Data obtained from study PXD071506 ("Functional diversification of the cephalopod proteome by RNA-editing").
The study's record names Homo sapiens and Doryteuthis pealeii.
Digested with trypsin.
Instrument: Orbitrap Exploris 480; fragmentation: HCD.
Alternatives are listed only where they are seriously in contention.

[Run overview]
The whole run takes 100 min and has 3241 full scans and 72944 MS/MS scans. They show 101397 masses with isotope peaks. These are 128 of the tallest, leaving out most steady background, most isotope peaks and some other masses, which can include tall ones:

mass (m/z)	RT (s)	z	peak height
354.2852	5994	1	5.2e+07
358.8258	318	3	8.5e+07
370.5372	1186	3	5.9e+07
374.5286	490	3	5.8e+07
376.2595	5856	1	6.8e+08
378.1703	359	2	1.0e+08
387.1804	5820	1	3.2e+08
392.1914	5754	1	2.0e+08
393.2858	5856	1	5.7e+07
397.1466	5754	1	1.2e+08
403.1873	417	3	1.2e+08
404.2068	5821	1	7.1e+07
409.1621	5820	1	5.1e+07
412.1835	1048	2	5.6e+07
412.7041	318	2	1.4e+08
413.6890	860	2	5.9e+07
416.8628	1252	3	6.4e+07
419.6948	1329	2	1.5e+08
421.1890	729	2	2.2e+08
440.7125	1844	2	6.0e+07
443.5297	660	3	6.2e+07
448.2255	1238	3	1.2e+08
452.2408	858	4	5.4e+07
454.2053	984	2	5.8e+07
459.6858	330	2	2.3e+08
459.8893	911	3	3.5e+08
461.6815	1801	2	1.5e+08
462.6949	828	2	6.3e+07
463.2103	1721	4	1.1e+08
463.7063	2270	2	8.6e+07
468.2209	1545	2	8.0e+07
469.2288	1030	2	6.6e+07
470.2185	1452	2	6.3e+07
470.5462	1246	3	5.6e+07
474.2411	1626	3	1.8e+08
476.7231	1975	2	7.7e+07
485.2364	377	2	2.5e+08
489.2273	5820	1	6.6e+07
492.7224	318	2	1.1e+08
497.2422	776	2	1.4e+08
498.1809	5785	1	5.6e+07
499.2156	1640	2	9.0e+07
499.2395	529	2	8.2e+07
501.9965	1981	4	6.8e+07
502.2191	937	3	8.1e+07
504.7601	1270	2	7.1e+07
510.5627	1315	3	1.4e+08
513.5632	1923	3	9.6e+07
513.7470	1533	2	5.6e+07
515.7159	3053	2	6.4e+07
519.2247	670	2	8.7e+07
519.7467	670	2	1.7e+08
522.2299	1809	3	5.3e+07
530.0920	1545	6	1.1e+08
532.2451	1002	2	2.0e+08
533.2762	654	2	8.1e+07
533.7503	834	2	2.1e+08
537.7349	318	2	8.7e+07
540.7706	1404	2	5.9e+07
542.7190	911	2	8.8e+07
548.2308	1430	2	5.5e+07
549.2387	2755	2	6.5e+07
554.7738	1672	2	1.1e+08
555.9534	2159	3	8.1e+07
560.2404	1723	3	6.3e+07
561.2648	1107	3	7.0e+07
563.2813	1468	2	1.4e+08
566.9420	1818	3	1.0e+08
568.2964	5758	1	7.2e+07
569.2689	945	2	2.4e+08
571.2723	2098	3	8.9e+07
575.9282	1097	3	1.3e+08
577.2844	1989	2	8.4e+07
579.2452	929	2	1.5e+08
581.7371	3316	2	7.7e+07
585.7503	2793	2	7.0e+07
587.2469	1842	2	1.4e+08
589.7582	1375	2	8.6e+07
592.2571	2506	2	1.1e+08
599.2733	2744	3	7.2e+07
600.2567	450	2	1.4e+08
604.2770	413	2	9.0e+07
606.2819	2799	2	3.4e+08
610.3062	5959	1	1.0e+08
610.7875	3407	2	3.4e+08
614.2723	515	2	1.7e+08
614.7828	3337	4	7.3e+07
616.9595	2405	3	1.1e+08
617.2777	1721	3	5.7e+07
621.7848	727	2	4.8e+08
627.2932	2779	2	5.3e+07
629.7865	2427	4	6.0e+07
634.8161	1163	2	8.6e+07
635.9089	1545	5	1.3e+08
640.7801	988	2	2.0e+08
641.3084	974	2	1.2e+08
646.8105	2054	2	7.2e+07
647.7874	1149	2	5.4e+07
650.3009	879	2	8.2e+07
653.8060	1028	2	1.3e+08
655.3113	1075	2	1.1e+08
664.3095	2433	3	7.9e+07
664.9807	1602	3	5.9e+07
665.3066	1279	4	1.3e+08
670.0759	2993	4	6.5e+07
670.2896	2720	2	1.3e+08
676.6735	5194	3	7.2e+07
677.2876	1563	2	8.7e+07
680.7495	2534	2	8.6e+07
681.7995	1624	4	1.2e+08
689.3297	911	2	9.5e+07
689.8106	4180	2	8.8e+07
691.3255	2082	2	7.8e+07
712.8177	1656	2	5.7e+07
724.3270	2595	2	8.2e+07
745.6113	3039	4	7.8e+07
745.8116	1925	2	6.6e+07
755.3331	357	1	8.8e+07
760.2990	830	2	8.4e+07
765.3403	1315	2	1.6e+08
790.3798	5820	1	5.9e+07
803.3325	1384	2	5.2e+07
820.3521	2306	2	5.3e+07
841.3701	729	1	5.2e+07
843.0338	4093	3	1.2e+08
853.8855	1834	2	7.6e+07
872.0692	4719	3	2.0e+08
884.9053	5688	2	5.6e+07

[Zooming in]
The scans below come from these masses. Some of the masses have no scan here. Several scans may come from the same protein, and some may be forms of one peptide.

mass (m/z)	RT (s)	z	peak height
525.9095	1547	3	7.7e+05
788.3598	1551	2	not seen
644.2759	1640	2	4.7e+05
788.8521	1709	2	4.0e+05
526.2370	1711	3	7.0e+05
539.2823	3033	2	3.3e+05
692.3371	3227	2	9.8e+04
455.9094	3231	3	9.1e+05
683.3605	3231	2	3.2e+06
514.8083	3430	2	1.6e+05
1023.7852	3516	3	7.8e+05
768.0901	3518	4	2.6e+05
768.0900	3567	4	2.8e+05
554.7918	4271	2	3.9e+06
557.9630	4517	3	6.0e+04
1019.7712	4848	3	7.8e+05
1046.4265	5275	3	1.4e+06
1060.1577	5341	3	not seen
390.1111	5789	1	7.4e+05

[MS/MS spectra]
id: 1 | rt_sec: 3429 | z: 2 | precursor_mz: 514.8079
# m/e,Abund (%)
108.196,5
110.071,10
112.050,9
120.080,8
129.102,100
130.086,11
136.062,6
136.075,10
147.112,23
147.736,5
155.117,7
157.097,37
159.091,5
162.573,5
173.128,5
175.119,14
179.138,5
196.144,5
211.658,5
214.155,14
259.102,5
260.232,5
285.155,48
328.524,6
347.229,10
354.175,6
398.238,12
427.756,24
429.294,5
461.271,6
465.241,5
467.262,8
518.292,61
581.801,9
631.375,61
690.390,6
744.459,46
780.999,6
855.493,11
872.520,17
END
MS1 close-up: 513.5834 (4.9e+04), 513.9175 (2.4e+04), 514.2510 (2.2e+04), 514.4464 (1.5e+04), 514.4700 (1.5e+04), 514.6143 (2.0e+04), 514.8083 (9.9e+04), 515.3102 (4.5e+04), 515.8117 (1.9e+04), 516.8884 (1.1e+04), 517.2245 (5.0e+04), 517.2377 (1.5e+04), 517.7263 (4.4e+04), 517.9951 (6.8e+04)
Best candidate: GVQLLGNSIK - confident, 99%
Source protein: Synaptotagmin (Q25393, Doryteuthis pealeii)
Fragment ions: 129.102 is a2; 130.086 is y1-NH3; 147.112 is y1; 157.097 is b2; 259.102 is int. GNS; 285.155 is b3; 347.229 is y3; 398.238 is b4; 427.756 is y8-H2O^2; 461.271 is y4; 518.292 is y5; 631.375 is y6; 744.459 is y7; 855.493 is y8-NH3; 872.520 is y8

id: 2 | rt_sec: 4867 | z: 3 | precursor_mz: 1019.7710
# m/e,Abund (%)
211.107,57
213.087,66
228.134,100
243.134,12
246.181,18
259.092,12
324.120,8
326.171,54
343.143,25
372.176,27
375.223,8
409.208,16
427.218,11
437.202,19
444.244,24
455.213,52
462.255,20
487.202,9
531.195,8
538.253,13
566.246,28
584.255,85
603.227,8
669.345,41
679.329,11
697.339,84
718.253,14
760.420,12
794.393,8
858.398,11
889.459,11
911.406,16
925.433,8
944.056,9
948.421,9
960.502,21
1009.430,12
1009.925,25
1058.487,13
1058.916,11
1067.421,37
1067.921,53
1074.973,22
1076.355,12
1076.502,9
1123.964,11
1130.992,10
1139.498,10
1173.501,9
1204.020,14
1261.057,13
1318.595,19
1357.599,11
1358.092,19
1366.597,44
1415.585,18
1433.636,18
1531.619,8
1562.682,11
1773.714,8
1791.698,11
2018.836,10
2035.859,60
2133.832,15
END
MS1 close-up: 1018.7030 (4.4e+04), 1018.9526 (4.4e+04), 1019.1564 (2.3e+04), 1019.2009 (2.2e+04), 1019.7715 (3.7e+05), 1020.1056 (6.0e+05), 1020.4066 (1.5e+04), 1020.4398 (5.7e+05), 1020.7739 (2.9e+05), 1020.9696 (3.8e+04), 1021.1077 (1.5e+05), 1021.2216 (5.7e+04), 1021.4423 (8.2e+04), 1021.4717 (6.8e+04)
Best candidate: VQPDLEELPMNMEDNEDAES[+79.9663]TKSEVK - likely, 70%; else VQPDLEELPMNMEDNEDAEST[+79.9663]KSEVK - unlikely, 25%; else VQPDLEELPMNMEDNEDAESTKS[+79.9663]EVK - unlikely, 5%
Too few site-determining ions to place the modification firmly.
Source protein: Synaptotagmin (Q25393, Doryteuthis pealeii)
Fragment ions (top candidate): 211.107 is b2-NH3; 213.087 is int. PD; 228.134 is b2; 243.134 is int. LE; 246.181 is y2; 259.092 is int. EE; 326.171 is int. PDL; 343.143 is int. PMN; 372.176 is int. LEE; 375.223 is y3; 444.244 is y4-H2O; 455.213 is int. PDLE; 462.255 is y4; 487.202 is int. DLEE; 584.255 is int. PDLEE; 603.227 is int. PMNME; 697.339 is int. PDLEEL; 718.253 is int. PMNMED; 760.420 is y7-H3PO4; 858.398 is y7; 889.459 is y8-H3PO4; 944.056 is y24^3; 960.502 is y9-H3PO4; 1058.916 is y18-NH3^2; 1067.421 is y18^2; 1067.921 is y18^2 13C; 1074.973 is y19-H3PO4^2; 1123.964 is y19^2; 1139.498 is y20-H3PO4^2; 1173.501 is y10; 1204.020 is y21-H3PO4^2; 1366.597 is y24-H3PO4^2; 1415.585 is y24^2; 1433.636 is y13-H3PO4; 1531.619 is y13; 1562.682 is y14-H3PO4; 1791.698 is y15; 2035.859 is y18-H3PO4; 2133.832 is y18

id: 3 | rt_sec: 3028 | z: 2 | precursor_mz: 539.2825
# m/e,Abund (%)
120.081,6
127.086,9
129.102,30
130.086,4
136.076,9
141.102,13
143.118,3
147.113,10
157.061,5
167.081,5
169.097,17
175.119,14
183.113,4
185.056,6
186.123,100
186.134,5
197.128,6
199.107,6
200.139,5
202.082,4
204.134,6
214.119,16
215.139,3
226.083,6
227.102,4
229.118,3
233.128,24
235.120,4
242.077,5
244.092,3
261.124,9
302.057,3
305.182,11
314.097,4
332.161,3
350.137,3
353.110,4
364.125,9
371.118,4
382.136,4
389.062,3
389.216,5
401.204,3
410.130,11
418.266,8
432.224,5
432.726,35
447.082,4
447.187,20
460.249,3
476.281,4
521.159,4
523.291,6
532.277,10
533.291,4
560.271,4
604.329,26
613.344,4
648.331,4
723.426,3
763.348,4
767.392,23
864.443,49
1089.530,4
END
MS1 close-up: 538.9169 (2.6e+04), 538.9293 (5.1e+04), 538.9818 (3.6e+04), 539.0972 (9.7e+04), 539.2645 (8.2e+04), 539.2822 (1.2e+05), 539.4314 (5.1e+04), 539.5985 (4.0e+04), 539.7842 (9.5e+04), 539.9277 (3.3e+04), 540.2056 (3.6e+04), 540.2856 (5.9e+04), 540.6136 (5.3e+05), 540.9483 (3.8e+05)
Best candidate: NVPYADITGK - confident, 99%
Source protein: Synaptotagmin (Q25393, Doryteuthis pealeii)
Fragment ions: 129.102 is y1-H2O; 130.086 is y1-NH3; 136.076 is imm Y; 147.113 is y1; 186.123 is a2; 197.128 is int. VP; 204.134 is y2; 214.119 is b2; 215.139 is int. IT; 229.118 is int. DI; 233.128 is int. PY-CO; 261.124 is int. PY; 305.182 is y3; 332.161 is int. PYA; 350.137 is int. YAD; 401.204 is int. ADIT; 418.266 is y4; 432.726 is y8^2; 447.187 is int. PYAD; 533.291 is y5; 560.271 is int. PYADI; 604.329 is y6; 767.392 is y7; 864.443 is y8

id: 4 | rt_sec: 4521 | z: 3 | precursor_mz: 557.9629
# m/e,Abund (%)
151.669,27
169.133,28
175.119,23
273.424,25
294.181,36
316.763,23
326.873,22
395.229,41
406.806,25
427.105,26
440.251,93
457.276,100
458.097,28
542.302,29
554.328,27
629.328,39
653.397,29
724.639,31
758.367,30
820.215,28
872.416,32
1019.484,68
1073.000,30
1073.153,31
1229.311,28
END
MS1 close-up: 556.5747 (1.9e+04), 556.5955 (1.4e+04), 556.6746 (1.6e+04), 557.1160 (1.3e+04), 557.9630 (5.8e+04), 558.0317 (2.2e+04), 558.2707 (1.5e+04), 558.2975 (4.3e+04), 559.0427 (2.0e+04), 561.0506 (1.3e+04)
Best candidate: KTLNPVFNESFTFK - confident, 99%
Source protein: Synaptotagmin (Q25393, Doryteuthis pealeii)
Fragment ions: 294.181 is y2; 395.229 is y3; 440.251 is b4-NH3; 457.276 is b4; 542.302 is y4; 554.328 is b5; 629.328 is y5; 653.397 is b6; 758.367 is y6; 872.416 is y7; 1019.484 is y8

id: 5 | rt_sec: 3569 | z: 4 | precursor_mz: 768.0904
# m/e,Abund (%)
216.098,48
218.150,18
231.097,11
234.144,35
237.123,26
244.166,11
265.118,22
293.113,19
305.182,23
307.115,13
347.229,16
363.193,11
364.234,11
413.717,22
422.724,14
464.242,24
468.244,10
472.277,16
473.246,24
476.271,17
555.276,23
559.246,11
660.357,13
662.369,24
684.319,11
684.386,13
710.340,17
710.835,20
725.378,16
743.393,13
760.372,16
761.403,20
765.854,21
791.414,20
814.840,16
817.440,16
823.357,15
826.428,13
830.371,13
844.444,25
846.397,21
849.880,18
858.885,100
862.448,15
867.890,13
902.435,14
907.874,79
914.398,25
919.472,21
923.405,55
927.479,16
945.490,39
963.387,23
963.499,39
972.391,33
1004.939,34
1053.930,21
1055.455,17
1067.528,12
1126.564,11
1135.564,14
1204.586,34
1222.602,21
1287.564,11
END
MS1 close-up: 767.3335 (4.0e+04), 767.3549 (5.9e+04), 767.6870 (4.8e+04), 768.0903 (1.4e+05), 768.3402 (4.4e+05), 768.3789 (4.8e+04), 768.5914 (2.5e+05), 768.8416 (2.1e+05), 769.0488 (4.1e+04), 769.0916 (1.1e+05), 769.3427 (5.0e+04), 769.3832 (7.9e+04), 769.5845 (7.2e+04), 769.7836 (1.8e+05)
Best candidate: KTEISTTTTYEGESRPSS[+79.9663]GMSGFSYSAK - possible, 45%; else KTEISTTTTYEGESRPS[+79.9663]SGMSGFSYSAK - possible, 40%; else KTEISTTTTYEGES[+79.9663]RPSSGMSGFSYSAK - unlikely, 10%
Too few site-determining ions to place the modification firmly.
Source protein: Neurofilament protein (NF220, Q25388, Doryteuthis pealeii)
Fragment ions (top candidate): 218.150 is y2; 231.097 is int. TE; 237.123 is int. TY-CO; 265.118 is int. TY; 293.113 is int. YE; 305.182 is y3; 422.724 is b8-H2O^2; 468.244 is y4; 472.277 is b4; 473.246 is b9-H2O^2; 555.276 is y5; 660.357 is b6; 743.393 is b7-H2O; 761.403 is b7; 765.854 is y15-H3PO4^2; 814.840 is y15^2; 830.371 is y16-H3PO4^2; 844.444 is b8-H2O; 846.397 is y8; 858.885 is y17-H3PO4^2; 862.448 is b8; 907.874 is y17^2; 923.405 is y18-H3PO4^2; 945.490 is b9-H2O; 963.387 is y18-H2O^2; 963.499 is b9; 972.391 is y18^2; 1004.939 is y19-H3PO4^2; 1053.930 is y19^2; 1055.455 is y20-H3PO4^2; 1126.564 is b10; 1287.564 is y13-H3PO4

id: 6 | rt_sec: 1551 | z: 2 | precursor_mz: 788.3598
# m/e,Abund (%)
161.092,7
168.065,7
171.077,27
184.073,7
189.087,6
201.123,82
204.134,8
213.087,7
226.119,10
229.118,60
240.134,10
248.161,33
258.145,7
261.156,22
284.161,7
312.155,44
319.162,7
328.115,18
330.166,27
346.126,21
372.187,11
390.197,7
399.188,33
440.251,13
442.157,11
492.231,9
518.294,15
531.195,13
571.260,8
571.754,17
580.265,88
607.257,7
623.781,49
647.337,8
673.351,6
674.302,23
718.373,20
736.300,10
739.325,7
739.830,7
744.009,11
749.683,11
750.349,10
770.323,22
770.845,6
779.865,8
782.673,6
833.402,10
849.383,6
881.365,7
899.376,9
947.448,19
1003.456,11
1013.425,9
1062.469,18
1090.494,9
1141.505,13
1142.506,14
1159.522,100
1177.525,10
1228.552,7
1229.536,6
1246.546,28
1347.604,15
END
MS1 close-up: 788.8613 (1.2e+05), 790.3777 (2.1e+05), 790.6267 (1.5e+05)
Best candidate: DLTSPDNDAEKENK - confident, 99%
Source protein: Synaptotagmin (Q25393, Doryteuthis pealeii)
Fragment ions: 161.092 is int. TS-CO; 171.077 is int. TS-H2O; 189.087 is int. TS; 201.123 is a2; 213.087 is int. PD; 229.118 is b2; 240.134 is int. EK-H2O; 258.145 is int. EK; 261.156 is y2; 312.155 is b3-H2O; 330.166 is b3; 372.187 is y3-H2O; 390.197 is y3; 399.188 is b4-H2O; 442.157 is int. PDND; 518.294 is y4; 571.260 is y10-H2O^2; 571.754 is y10-NH3^2; 580.265 is y10^2; 623.781 is y11^2; 647.337 is y5; 674.302 is y12^2; 718.373 is y6; 833.402 is y7; 947.448 is y8; 1062.469 is y9; 1141.505 is y10-H2O; 1142.506 is y10-NH3; 1159.522 is y10; 1228.552 is y11-H2O; 1229.536 is y11-NH3; 1246.546 is y11; 1347.604 is y12

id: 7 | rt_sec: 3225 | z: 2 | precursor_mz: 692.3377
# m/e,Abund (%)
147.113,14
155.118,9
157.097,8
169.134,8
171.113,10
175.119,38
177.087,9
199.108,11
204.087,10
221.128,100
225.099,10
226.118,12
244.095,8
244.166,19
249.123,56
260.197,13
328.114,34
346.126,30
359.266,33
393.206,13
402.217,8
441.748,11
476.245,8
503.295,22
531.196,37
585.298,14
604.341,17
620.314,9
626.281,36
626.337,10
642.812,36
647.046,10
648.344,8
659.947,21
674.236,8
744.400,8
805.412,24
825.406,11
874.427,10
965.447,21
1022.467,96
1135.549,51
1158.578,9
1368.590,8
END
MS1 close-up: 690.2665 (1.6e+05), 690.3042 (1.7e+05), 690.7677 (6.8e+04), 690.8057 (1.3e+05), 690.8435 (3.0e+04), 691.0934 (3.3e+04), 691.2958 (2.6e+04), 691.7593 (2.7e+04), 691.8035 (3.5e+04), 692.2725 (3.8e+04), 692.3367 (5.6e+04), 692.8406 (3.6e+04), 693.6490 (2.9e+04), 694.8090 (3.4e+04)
Best candidate: TFLGC[+57.0215]NSTGTGLR - confident, 99%
Source protein: Synaptotagmin (Q25393, Doryteuthis pealeii)
Fragment ions: 171.113 is int. LG; 175.119 is y1; 221.128 is a2; 249.123 is b2; 503.295 is y5; 604.341 is y6; 805.412 is y8; 965.447 is y9; 1022.467 is y10; 1135.549 is y11

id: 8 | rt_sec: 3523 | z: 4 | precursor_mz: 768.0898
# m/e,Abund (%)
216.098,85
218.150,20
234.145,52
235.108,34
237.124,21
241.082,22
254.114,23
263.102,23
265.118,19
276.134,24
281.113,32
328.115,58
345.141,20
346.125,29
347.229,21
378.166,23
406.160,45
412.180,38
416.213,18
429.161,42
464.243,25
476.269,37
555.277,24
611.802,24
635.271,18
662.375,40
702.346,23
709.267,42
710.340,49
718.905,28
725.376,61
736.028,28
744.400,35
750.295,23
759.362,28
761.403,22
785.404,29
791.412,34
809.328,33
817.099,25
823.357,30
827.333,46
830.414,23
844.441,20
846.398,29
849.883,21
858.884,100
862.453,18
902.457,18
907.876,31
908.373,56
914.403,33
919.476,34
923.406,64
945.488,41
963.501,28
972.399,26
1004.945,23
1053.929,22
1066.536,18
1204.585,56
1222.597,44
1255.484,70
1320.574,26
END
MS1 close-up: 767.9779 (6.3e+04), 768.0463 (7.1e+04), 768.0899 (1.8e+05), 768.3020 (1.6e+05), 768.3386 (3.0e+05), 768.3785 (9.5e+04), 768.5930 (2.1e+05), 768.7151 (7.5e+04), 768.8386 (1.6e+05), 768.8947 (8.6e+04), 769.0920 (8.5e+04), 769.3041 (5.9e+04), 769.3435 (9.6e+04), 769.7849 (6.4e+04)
Best candidate: KTEISTTTTYEGESRPS[+79.9663]SGMSGFSYSAK - unlikely, 30%; else KTEISTTTTYEGES[+79.9663]RPSSGMSGFSYSAK - unlikely, 30%; else KTEISTTTTYEGESRPSS[+79.9663]GMSGFSYSAK - unlikely, 25%
Too few site-determining ions to place the modification firmly.
Source protein: Neurofilament protein (NF220, Q25388, Doryteuthis pealeii)
Fragment ions (top candidate): 218.150 is y2; 555.277 is y5; 702.346 is y6; 759.362 is y7; 761.403 is b7; 844.441 is b8-H2O; 846.398 is y8; 858.884 is y17-H3PO4^2; 862.453 is b8; 907.876 is y17^2; 908.373 is y17^2 13C; 923.406 is y18-H3PO4^2; 945.488 is b9-H2O; 963.501 is b9; 972.399 is y18^2; 1004.945 is y19-H3PO4^2; 1053.929 is y19^2

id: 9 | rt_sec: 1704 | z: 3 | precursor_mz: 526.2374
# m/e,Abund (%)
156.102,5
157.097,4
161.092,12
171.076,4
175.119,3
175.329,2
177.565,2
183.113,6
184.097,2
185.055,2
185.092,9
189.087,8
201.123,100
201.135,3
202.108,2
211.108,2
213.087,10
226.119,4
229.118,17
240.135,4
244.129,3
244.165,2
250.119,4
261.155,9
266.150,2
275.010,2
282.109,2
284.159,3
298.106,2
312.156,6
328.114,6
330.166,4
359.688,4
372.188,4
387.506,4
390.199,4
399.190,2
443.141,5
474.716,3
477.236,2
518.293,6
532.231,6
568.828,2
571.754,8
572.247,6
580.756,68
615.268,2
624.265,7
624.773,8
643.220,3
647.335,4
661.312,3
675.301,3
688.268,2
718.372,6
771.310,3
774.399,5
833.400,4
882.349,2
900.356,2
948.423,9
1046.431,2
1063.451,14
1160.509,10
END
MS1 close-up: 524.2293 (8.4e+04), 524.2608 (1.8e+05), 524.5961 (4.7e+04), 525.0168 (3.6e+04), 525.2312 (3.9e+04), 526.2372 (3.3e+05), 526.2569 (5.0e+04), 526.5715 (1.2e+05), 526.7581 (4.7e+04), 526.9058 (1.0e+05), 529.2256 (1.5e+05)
Best candidate: DLTSPDDDAEKENK - confident, 99%
Source protein: Synaptotagmin (Q25393, Doryteuthis pealeii) (or a close relative)
Fragment ions: 157.097 is int. SP-CO; 161.092 is int. TS-CO; 171.076 is int. TS-H2O; 185.092 is int. SP; 189.087 is int. TS; 201.123 is a2; 211.108 is b2-H2O; 213.087 is int. PD; 229.118 is b2; 244.129 is y2-NH3; 261.155 is y2; 312.156 is b3-H2O; 328.114 is int. PDD; 330.166 is b3; 359.688 is y6^2; 372.188 is y3-H2O; 390.199 is y3; 399.190 is b4-H2O; 443.141 is int. PDDD; 474.716 is y8^2; 518.293 is y4; 532.231 is y9^2; 571.754 is y10-H2O^2; 572.247 is y10-NH3^2; 580.756 is y10^2; 615.268 is y11-H2O^2; 624.265 is y11^2; 643.220 is int. PDDDAE; 647.335 is y5; 718.372 is y6; 833.400 is y7; 948.423 is y8; 1046.431 is y9-NH3; 1063.451 is y9; 1160.509 is y10

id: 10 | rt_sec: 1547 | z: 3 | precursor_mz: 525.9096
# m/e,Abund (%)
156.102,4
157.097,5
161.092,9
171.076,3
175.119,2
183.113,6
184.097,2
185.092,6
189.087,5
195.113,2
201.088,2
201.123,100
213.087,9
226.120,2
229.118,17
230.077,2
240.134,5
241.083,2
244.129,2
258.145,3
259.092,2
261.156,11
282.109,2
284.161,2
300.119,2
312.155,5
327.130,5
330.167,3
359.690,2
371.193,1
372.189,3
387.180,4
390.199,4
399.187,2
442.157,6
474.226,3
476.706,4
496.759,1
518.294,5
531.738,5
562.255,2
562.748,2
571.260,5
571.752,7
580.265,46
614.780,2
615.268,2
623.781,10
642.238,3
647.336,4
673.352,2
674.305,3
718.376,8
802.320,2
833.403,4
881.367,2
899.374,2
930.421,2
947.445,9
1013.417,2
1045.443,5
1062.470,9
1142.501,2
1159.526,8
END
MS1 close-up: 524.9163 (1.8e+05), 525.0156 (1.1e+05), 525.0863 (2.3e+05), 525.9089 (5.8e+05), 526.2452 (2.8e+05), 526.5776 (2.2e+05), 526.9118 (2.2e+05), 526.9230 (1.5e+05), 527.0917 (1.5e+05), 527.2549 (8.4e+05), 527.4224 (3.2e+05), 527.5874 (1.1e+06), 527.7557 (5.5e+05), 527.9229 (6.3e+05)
Same neutral mass as scan 6, in a different charge state and at about the same time. The peaks in common include that scan's y6, y7, y8, y9, y10, y10^2, y11^2 and y12^2.
Best candidate: DLTSPDNDAEKENK - confident, 99%
Source protein: Synaptotagmin (Q25393, Doryteuthis pealeii)
Fragment ions: 157.097 is int. SP-CO; 161.092 is int. TS-CO; 171.076 is int. TS-H2O; 185.092 is int. SP; 189.087 is int. TS; 201.088 is int. AE; 201.123 is a2; 213.087 is int. PD; 229.118 is b2; 230.077 is int. DN; 240.134 is int. EK-H2O; 244.129 is y2-NH3; 258.145 is int. EK; 261.156 is y2; 282.109 is int. SPD-H2O; 300.119 is int. SPD; 312.155 is b3-H2O; 327.130 is int. PDN; 330.167 is b3; 359.690 is y6^2; 372.189 is y3-H2O; 390.199 is y3; 399.187 is b4-H2O; 442.157 is int. PDND; 474.226 is y8^2; 518.294 is y4; 531.738 is y9^2; 571.260 is y10-H2O^2; 571.752 is y10-NH3^2; 580.265 is y10^2; 614.780 is y11-H2O^2; 615.268 is y11-NH3^2; 623.781 is y11^2; 642.238 is int. PDNDAE; 647.336 is y5; 674.305 is y12^2; 718.376 is y6; 833.403 is y7; 930.421 is y8-NH3; 947.445 is y8; 1045.443 is y9-NH3; 1062.470 is y9; 1142.501 is y10-NH3; 1159.526 is y10

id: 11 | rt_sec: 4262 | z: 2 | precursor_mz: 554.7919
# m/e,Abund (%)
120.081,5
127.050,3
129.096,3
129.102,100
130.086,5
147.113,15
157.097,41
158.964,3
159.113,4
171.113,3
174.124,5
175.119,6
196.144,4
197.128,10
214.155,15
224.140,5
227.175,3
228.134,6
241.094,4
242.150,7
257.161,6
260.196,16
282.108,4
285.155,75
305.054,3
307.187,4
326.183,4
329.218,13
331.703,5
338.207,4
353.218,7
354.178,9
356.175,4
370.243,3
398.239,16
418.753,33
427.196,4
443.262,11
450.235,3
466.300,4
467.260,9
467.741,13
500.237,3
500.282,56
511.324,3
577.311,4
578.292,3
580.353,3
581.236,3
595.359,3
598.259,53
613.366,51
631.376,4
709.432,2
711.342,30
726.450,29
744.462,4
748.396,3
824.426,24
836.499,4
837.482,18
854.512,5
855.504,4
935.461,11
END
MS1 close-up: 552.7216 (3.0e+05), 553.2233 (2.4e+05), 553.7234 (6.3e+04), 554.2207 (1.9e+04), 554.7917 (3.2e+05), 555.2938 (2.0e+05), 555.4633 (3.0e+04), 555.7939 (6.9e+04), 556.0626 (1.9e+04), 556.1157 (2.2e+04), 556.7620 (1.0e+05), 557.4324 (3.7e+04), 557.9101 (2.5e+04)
Against scan 1, the neutral mass is about 79.97 Da heavier. The peaks in common include that scan's b2, b3, b4 and y1. Shifted by that mass: that scan's y3 to 427.196, y5 to 598.259, y6 to 711.342, y7 to 824.426.
Best candidate: GVQLLGNS[+79.9663]IK - confident, 99%
Source protein: Synaptotagmin (Q25393, Doryteuthis pealeii)
Fragment ions: 129.102 is a2; 130.086 is y1-NH3; 147.113 is y1; 157.097 is b2; 171.113 is int. LG; 214.155 is int. QL-CO; 227.175 is int. LL; 228.134 is int. VQ; 242.150 is int. QL; 257.161 is a3; 260.196 is y2; 285.155 is b3; 307.187 is y6-H3PO4^2; 329.218 is y3-H3PO4; 356.175 is y6^2; 370.243 is a4; 398.239 is b4; 427.196 is y3; 443.262 is y4-H3PO4; 467.741 is y8-H2O^2; 500.282 is y5-H3PO4; 511.324 is b5; 581.236 is y5-NH3; 598.259 is y5; 613.366 is y6-H3PO4; 711.342 is y6; 726.450 is y7-H3PO4; 824.426 is y7; 854.512 is y8-H3PO4; 935.461 is y8-NH3

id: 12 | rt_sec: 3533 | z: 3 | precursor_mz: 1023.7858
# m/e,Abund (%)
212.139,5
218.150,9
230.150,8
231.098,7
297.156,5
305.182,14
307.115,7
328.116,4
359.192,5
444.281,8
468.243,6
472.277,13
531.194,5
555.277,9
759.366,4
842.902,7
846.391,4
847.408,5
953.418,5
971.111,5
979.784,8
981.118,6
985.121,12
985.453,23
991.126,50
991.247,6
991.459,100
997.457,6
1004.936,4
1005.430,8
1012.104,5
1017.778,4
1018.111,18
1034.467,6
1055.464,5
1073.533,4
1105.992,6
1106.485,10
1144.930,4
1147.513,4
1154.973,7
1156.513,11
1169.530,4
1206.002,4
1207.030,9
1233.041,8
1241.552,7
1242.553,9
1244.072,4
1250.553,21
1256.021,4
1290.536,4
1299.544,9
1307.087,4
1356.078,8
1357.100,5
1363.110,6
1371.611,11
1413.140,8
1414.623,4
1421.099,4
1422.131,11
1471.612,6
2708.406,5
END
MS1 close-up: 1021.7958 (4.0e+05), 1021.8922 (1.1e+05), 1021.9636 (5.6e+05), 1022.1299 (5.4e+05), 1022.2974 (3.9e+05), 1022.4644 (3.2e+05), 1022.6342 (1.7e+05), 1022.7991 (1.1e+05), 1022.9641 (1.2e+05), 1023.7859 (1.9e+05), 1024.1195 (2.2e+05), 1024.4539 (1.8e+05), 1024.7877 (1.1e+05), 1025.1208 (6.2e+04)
Best candidate: KTEISTTTTYEGESRPSS[+79.9663]GMSGFSYSAK - possible, 55%; else KTEISTTTTYEGESRPS[+79.9663]SGMSGFSYSAK - unlikely, 35%; else KTEISTTTTYEGES[+79.9663]RPSSGMSGFSYSAK - unlikely, 5%
Too few site-determining ions to place the modification firmly.
Source protein: Neurofilament protein (NF220, Q25388, Doryteuthis pealeii)
Fragment ions (top candidate): 212.139 is b2-H2O; 218.150 is y2; 230.150 is b2; 231.098 is int. TE; 305.182 is y3; 359.192 is b3; 444.281 is a4; 468.243 is y4; 472.277 is b4; 555.277 is y5; 759.366 is y7; 842.902 is b15^2; 846.391 is y8; 991.126 is parent-H3PO4^3; 991.459 is parent-H3PO4^3 13C; 1004.936 is y19-H3PO4^2; 1005.430 is y19-H3PO4^2 13C; 1017.778 is parent-H2O^3; 1018.111 is parent-NH3^3; 1034.467 is y10; 1055.464 is y20-H3PO4^2; 1105.992 is y21-H3PO4^2; 1106.485 is y21-H3PO4^2 13C; 1154.973 is y21^2; 1156.513 is y22-H3PO4^2; 1207.030 is y23-H3PO4^2; 1250.553 is y24-H3PO4^2; 1256.021 is y23^2; 1290.536 is y24-H2O^2; 1299.544 is y24^2; 1307.087 is y25-H3PO4^2; 1356.078 is y25^2; 1371.611 is y26-H3PO4^2; 1413.140 is b27-H3PO4^2; 1422.131 is y27-H3PO4^2

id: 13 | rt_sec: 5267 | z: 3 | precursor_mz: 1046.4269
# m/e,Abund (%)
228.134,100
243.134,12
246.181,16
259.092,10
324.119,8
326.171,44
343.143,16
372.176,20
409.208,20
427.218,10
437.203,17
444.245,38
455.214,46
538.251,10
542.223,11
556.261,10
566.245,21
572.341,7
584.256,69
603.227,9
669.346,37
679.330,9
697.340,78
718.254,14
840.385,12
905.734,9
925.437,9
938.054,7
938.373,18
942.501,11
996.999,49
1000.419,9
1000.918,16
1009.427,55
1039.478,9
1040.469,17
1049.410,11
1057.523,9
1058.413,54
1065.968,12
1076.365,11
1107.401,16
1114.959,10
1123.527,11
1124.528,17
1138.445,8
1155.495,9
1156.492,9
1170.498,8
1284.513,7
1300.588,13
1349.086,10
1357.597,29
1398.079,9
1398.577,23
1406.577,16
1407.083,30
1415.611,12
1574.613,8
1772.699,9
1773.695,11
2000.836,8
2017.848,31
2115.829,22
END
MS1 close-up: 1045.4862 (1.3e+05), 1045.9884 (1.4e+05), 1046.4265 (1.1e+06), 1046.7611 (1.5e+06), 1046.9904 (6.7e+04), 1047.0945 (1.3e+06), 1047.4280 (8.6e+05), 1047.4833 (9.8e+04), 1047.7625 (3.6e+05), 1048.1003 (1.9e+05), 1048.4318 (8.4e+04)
Best candidate: VQPDLEELPMNMEDNEDAES[+79.9663]TKS[+79.9663]EVK - likely, 75%; else VQPDLEELPMNMEDNEDAEST[+79.9663]KS[+79.9663]EVK - unlikely, 15%
Too few site-determining ions to place the modification firmly.
Source protein: Synaptotagmin (Q25393, Doryteuthis pealeii)
Fragment ions (top candidate): 228.134 is b2; 246.181 is y2; 326.171 is int. PDL; 343.143 is int. PMN; 372.176 is int. LEE; 444.245 is y4-H3PO4; 455.214 is int. PDLE; 542.223 is y4; 572.341 is y5-H3PO4; 584.256 is int. PDLEE; 603.227 is int. PMNME; 697.340 is int. PDLEEL; 718.254 is int. PMNMED; 840.385 is y7-H3PO4; 938.373 is y7; 1040.469 is y9-H3PO4; 1058.413 is y18-H3PO4^2; 1107.401 is y18^2; 1114.959 is y19-H3PO4^2; 1138.445 is y9; 1155.495 is y10-H3PO4; 1156.492 is y10-H3PO4 13C; 1398.577 is y12-H3PO4; 1406.577 is y24-H3PO4^2; 1407.083 is y24-H3PO4^2 13C; 1773.695 is y15-H3PO4; 2115.829 is y18-H3PO4

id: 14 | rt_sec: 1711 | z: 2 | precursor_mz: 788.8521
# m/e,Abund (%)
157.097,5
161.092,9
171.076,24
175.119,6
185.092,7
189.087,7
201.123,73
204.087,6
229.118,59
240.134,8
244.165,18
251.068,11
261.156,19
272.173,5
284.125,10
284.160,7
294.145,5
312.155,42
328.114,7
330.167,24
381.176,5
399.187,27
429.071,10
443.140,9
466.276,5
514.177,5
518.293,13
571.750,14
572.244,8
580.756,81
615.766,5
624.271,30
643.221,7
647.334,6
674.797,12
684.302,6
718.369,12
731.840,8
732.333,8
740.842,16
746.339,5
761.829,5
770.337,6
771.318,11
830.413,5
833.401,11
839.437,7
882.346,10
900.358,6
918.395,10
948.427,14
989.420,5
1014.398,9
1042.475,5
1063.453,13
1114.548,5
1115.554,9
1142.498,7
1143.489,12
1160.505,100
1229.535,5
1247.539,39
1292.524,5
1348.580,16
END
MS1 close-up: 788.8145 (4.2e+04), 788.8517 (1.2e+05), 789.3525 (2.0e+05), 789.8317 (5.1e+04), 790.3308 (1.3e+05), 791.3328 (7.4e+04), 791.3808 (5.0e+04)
The same neutral mass as scan 9, at another charge and at about the same time. Shared peaks include scan 9's y5, y6, y7, y8, y9, y10, y10^2 and y11^2.
Best candidate: DLTSPDDDAEKENK - confident, 99%
Source protein: Synaptotagmin (Q25393, Doryteuthis pealeii) (or a close relative)
Fragment ions: 157.097 is int. SP-CO; 161.092 is int. TS-CO; 171.076 is int. TS-H2O; 185.092 is int. SP; 189.087 is int. TS; 201.123 is a2; 229.118 is b2; 261.156 is y2; 312.155 is b3-H2O; 328.114 is int. PDD; 330.167 is b3; 399.187 is b4-H2O; 443.140 is int. PDDD; 514.177 is int. PDDDA; 518.293 is y4; 571.750 is y10-H2O^2; 572.244 is y10-NH3^2; 580.756 is y10^2; 624.271 is y11^2; 643.221 is int. PDDDAE; 647.334 is y5; 674.797 is y12^2; 718.369 is y6; 833.401 is y7; 948.427 is y8; 1063.453 is y9; 1142.498 is y10-H2O; 1143.489 is y10-NH3; 1160.505 is y10; 1229.535 is y11-H2O; 1247.539 is y11; 1348.580 is y12

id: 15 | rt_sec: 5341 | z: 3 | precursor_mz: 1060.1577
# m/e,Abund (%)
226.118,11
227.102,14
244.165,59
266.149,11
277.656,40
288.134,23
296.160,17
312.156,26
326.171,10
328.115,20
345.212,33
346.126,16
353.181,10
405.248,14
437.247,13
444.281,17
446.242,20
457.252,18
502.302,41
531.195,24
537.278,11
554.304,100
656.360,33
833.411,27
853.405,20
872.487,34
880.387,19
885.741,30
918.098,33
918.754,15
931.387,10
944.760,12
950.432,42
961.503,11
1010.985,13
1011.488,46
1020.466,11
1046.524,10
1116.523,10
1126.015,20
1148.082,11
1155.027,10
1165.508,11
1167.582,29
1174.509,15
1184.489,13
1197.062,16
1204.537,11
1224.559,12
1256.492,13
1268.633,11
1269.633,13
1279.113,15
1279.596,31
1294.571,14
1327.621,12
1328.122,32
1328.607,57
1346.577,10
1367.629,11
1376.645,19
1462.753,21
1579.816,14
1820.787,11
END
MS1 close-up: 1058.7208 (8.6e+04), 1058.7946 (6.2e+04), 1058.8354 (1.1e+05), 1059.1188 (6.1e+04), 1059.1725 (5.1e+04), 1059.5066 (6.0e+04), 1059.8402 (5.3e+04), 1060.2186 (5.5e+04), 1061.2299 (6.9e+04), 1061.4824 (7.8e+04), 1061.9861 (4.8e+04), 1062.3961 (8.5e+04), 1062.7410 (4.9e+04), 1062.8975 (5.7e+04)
Best candidate: unidentified

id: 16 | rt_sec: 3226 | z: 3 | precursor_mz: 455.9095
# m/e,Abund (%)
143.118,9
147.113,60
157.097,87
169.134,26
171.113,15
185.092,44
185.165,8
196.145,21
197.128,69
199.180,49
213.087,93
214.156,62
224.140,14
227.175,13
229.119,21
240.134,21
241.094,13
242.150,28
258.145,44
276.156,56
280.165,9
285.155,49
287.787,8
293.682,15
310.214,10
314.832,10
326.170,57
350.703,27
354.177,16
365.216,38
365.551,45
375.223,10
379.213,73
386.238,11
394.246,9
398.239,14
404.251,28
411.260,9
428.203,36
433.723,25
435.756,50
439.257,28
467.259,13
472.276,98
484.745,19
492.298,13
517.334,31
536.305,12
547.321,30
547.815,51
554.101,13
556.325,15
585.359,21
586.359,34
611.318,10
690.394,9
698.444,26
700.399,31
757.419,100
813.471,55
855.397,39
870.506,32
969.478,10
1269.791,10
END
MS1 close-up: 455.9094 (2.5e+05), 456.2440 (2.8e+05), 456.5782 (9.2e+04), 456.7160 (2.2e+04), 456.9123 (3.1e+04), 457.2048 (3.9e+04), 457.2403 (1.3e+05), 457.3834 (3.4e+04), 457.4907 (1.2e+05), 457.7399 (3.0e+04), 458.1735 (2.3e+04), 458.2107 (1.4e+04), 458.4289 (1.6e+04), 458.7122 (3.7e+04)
Compared with scan 11, this peptide measures about 257.14 Da heavier. The peaks in common include scan 11's b2, b3, b4 and y1. Moved by the same mass, divided by the ion's charge: that scan's y2 to 517.334 (y4 here), y5 to 855.397 (y7 here), y6^2 to 484.745 (y8^2 here).
Best candidate: GVQLLGNS[+79.9663]IKEK - confident, 99%
Source protein: Synaptotagmin (Q25393, Doryteuthis pealeii)
Fragment ions: 143.118 is int. LG-CO; 147.113 is y1; 157.097 is b2; 171.113 is int. LG; 199.180 is int. LL-CO; 214.156 is int. QL-CO; 227.175 is int. LL; 242.150 is int. QL; 258.145 is y2-H2O; 276.156 is y2; 285.155 is b3; 293.682 is y5-H3PO4^2; 350.703 is y6-H3PO4^2; 379.213 is y7-H3PO4^2; 386.238 is y3-H2O; 398.239 is b4; 404.251 is y3; 428.203 is y7^2; 435.756 is y8-H3PO4^2; 484.745 is y8^2; 492.298 is y9-H3PO4^2; 517.334 is y4; 556.325 is y10-H3PO4^2; 586.359 is y5-H3PO4; 700.399 is y6-H3PO4; 757.419 is y7-H3PO4; 855.397 is y7; 870.506 is y8-H3PO4

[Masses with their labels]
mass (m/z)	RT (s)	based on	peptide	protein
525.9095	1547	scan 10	DLTSPDNDAEKENK	Synaptotagmin (Q25393)
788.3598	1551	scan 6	DLTSPDNDAEKENK	Synaptotagmin (Q25393)
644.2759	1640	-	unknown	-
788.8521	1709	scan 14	DLTSPDDDAEKENK	Synaptotagmin (Q25393) (or a close relative)
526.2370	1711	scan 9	DLTSPDDDAEKENK	Synaptotagmin (Q25393) (or a close relative)
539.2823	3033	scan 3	NVPYADITGK	Synaptotagmin (Q25393)
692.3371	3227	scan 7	TFLGC[+57.0215]NSTGTGLR	Synaptotagmin (Q25393)
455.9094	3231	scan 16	GVQLLGNS[+79.9663]IKEK	Synaptotagmin (Q25393)
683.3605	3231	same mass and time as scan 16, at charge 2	GVQLLGNS[+79.9663]IKEK	Synaptotagmin (Q25393)
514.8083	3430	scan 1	GVQLLGNSIK	Synaptotagmin (Q25393)
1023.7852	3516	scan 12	KTEISTTTTYEGESRPSS[+79.9663]GMSGFSYSAK (site uncertain)	NF220
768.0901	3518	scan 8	KTEISTTTTYEGESRPS[+79.9663]SGMSGFSYSAK (site uncertain)	NF220
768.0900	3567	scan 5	KTEISTTTTYEGESRPSS[+79.9663]GMSGFSYSAK (site uncertain)	NF220
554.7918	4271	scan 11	GVQLLGNS[+79.9663]IK	Synaptotagmin (Q25393)
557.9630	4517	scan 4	KTLNPVFNESFTFK	Synaptotagmin (Q25393)
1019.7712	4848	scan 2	VQPDLEELPMNMEDNEDAES[+79.9663]TKSEVK (site uncertain)	Synaptotagmin (Q25393)
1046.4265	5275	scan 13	VQPDLEELPMNMEDNEDAES[+79.9663]TKS[+79.9663]EVK (site uncertain)	Synaptotagmin (Q25393)
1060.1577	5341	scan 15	unknown	-
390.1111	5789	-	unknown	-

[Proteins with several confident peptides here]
- Scans 1, 2, 3, 4, 6, 7, 9, 10, 11, 13, 14 and 16: 8 peptides of Synaptotagmin (Q25393, Doryteuthis pealeii). These scans cover residues 111-148, 207-230, 269-282 and 386-398 of its 424 residues. 1 of the peptides could also come from a close relative.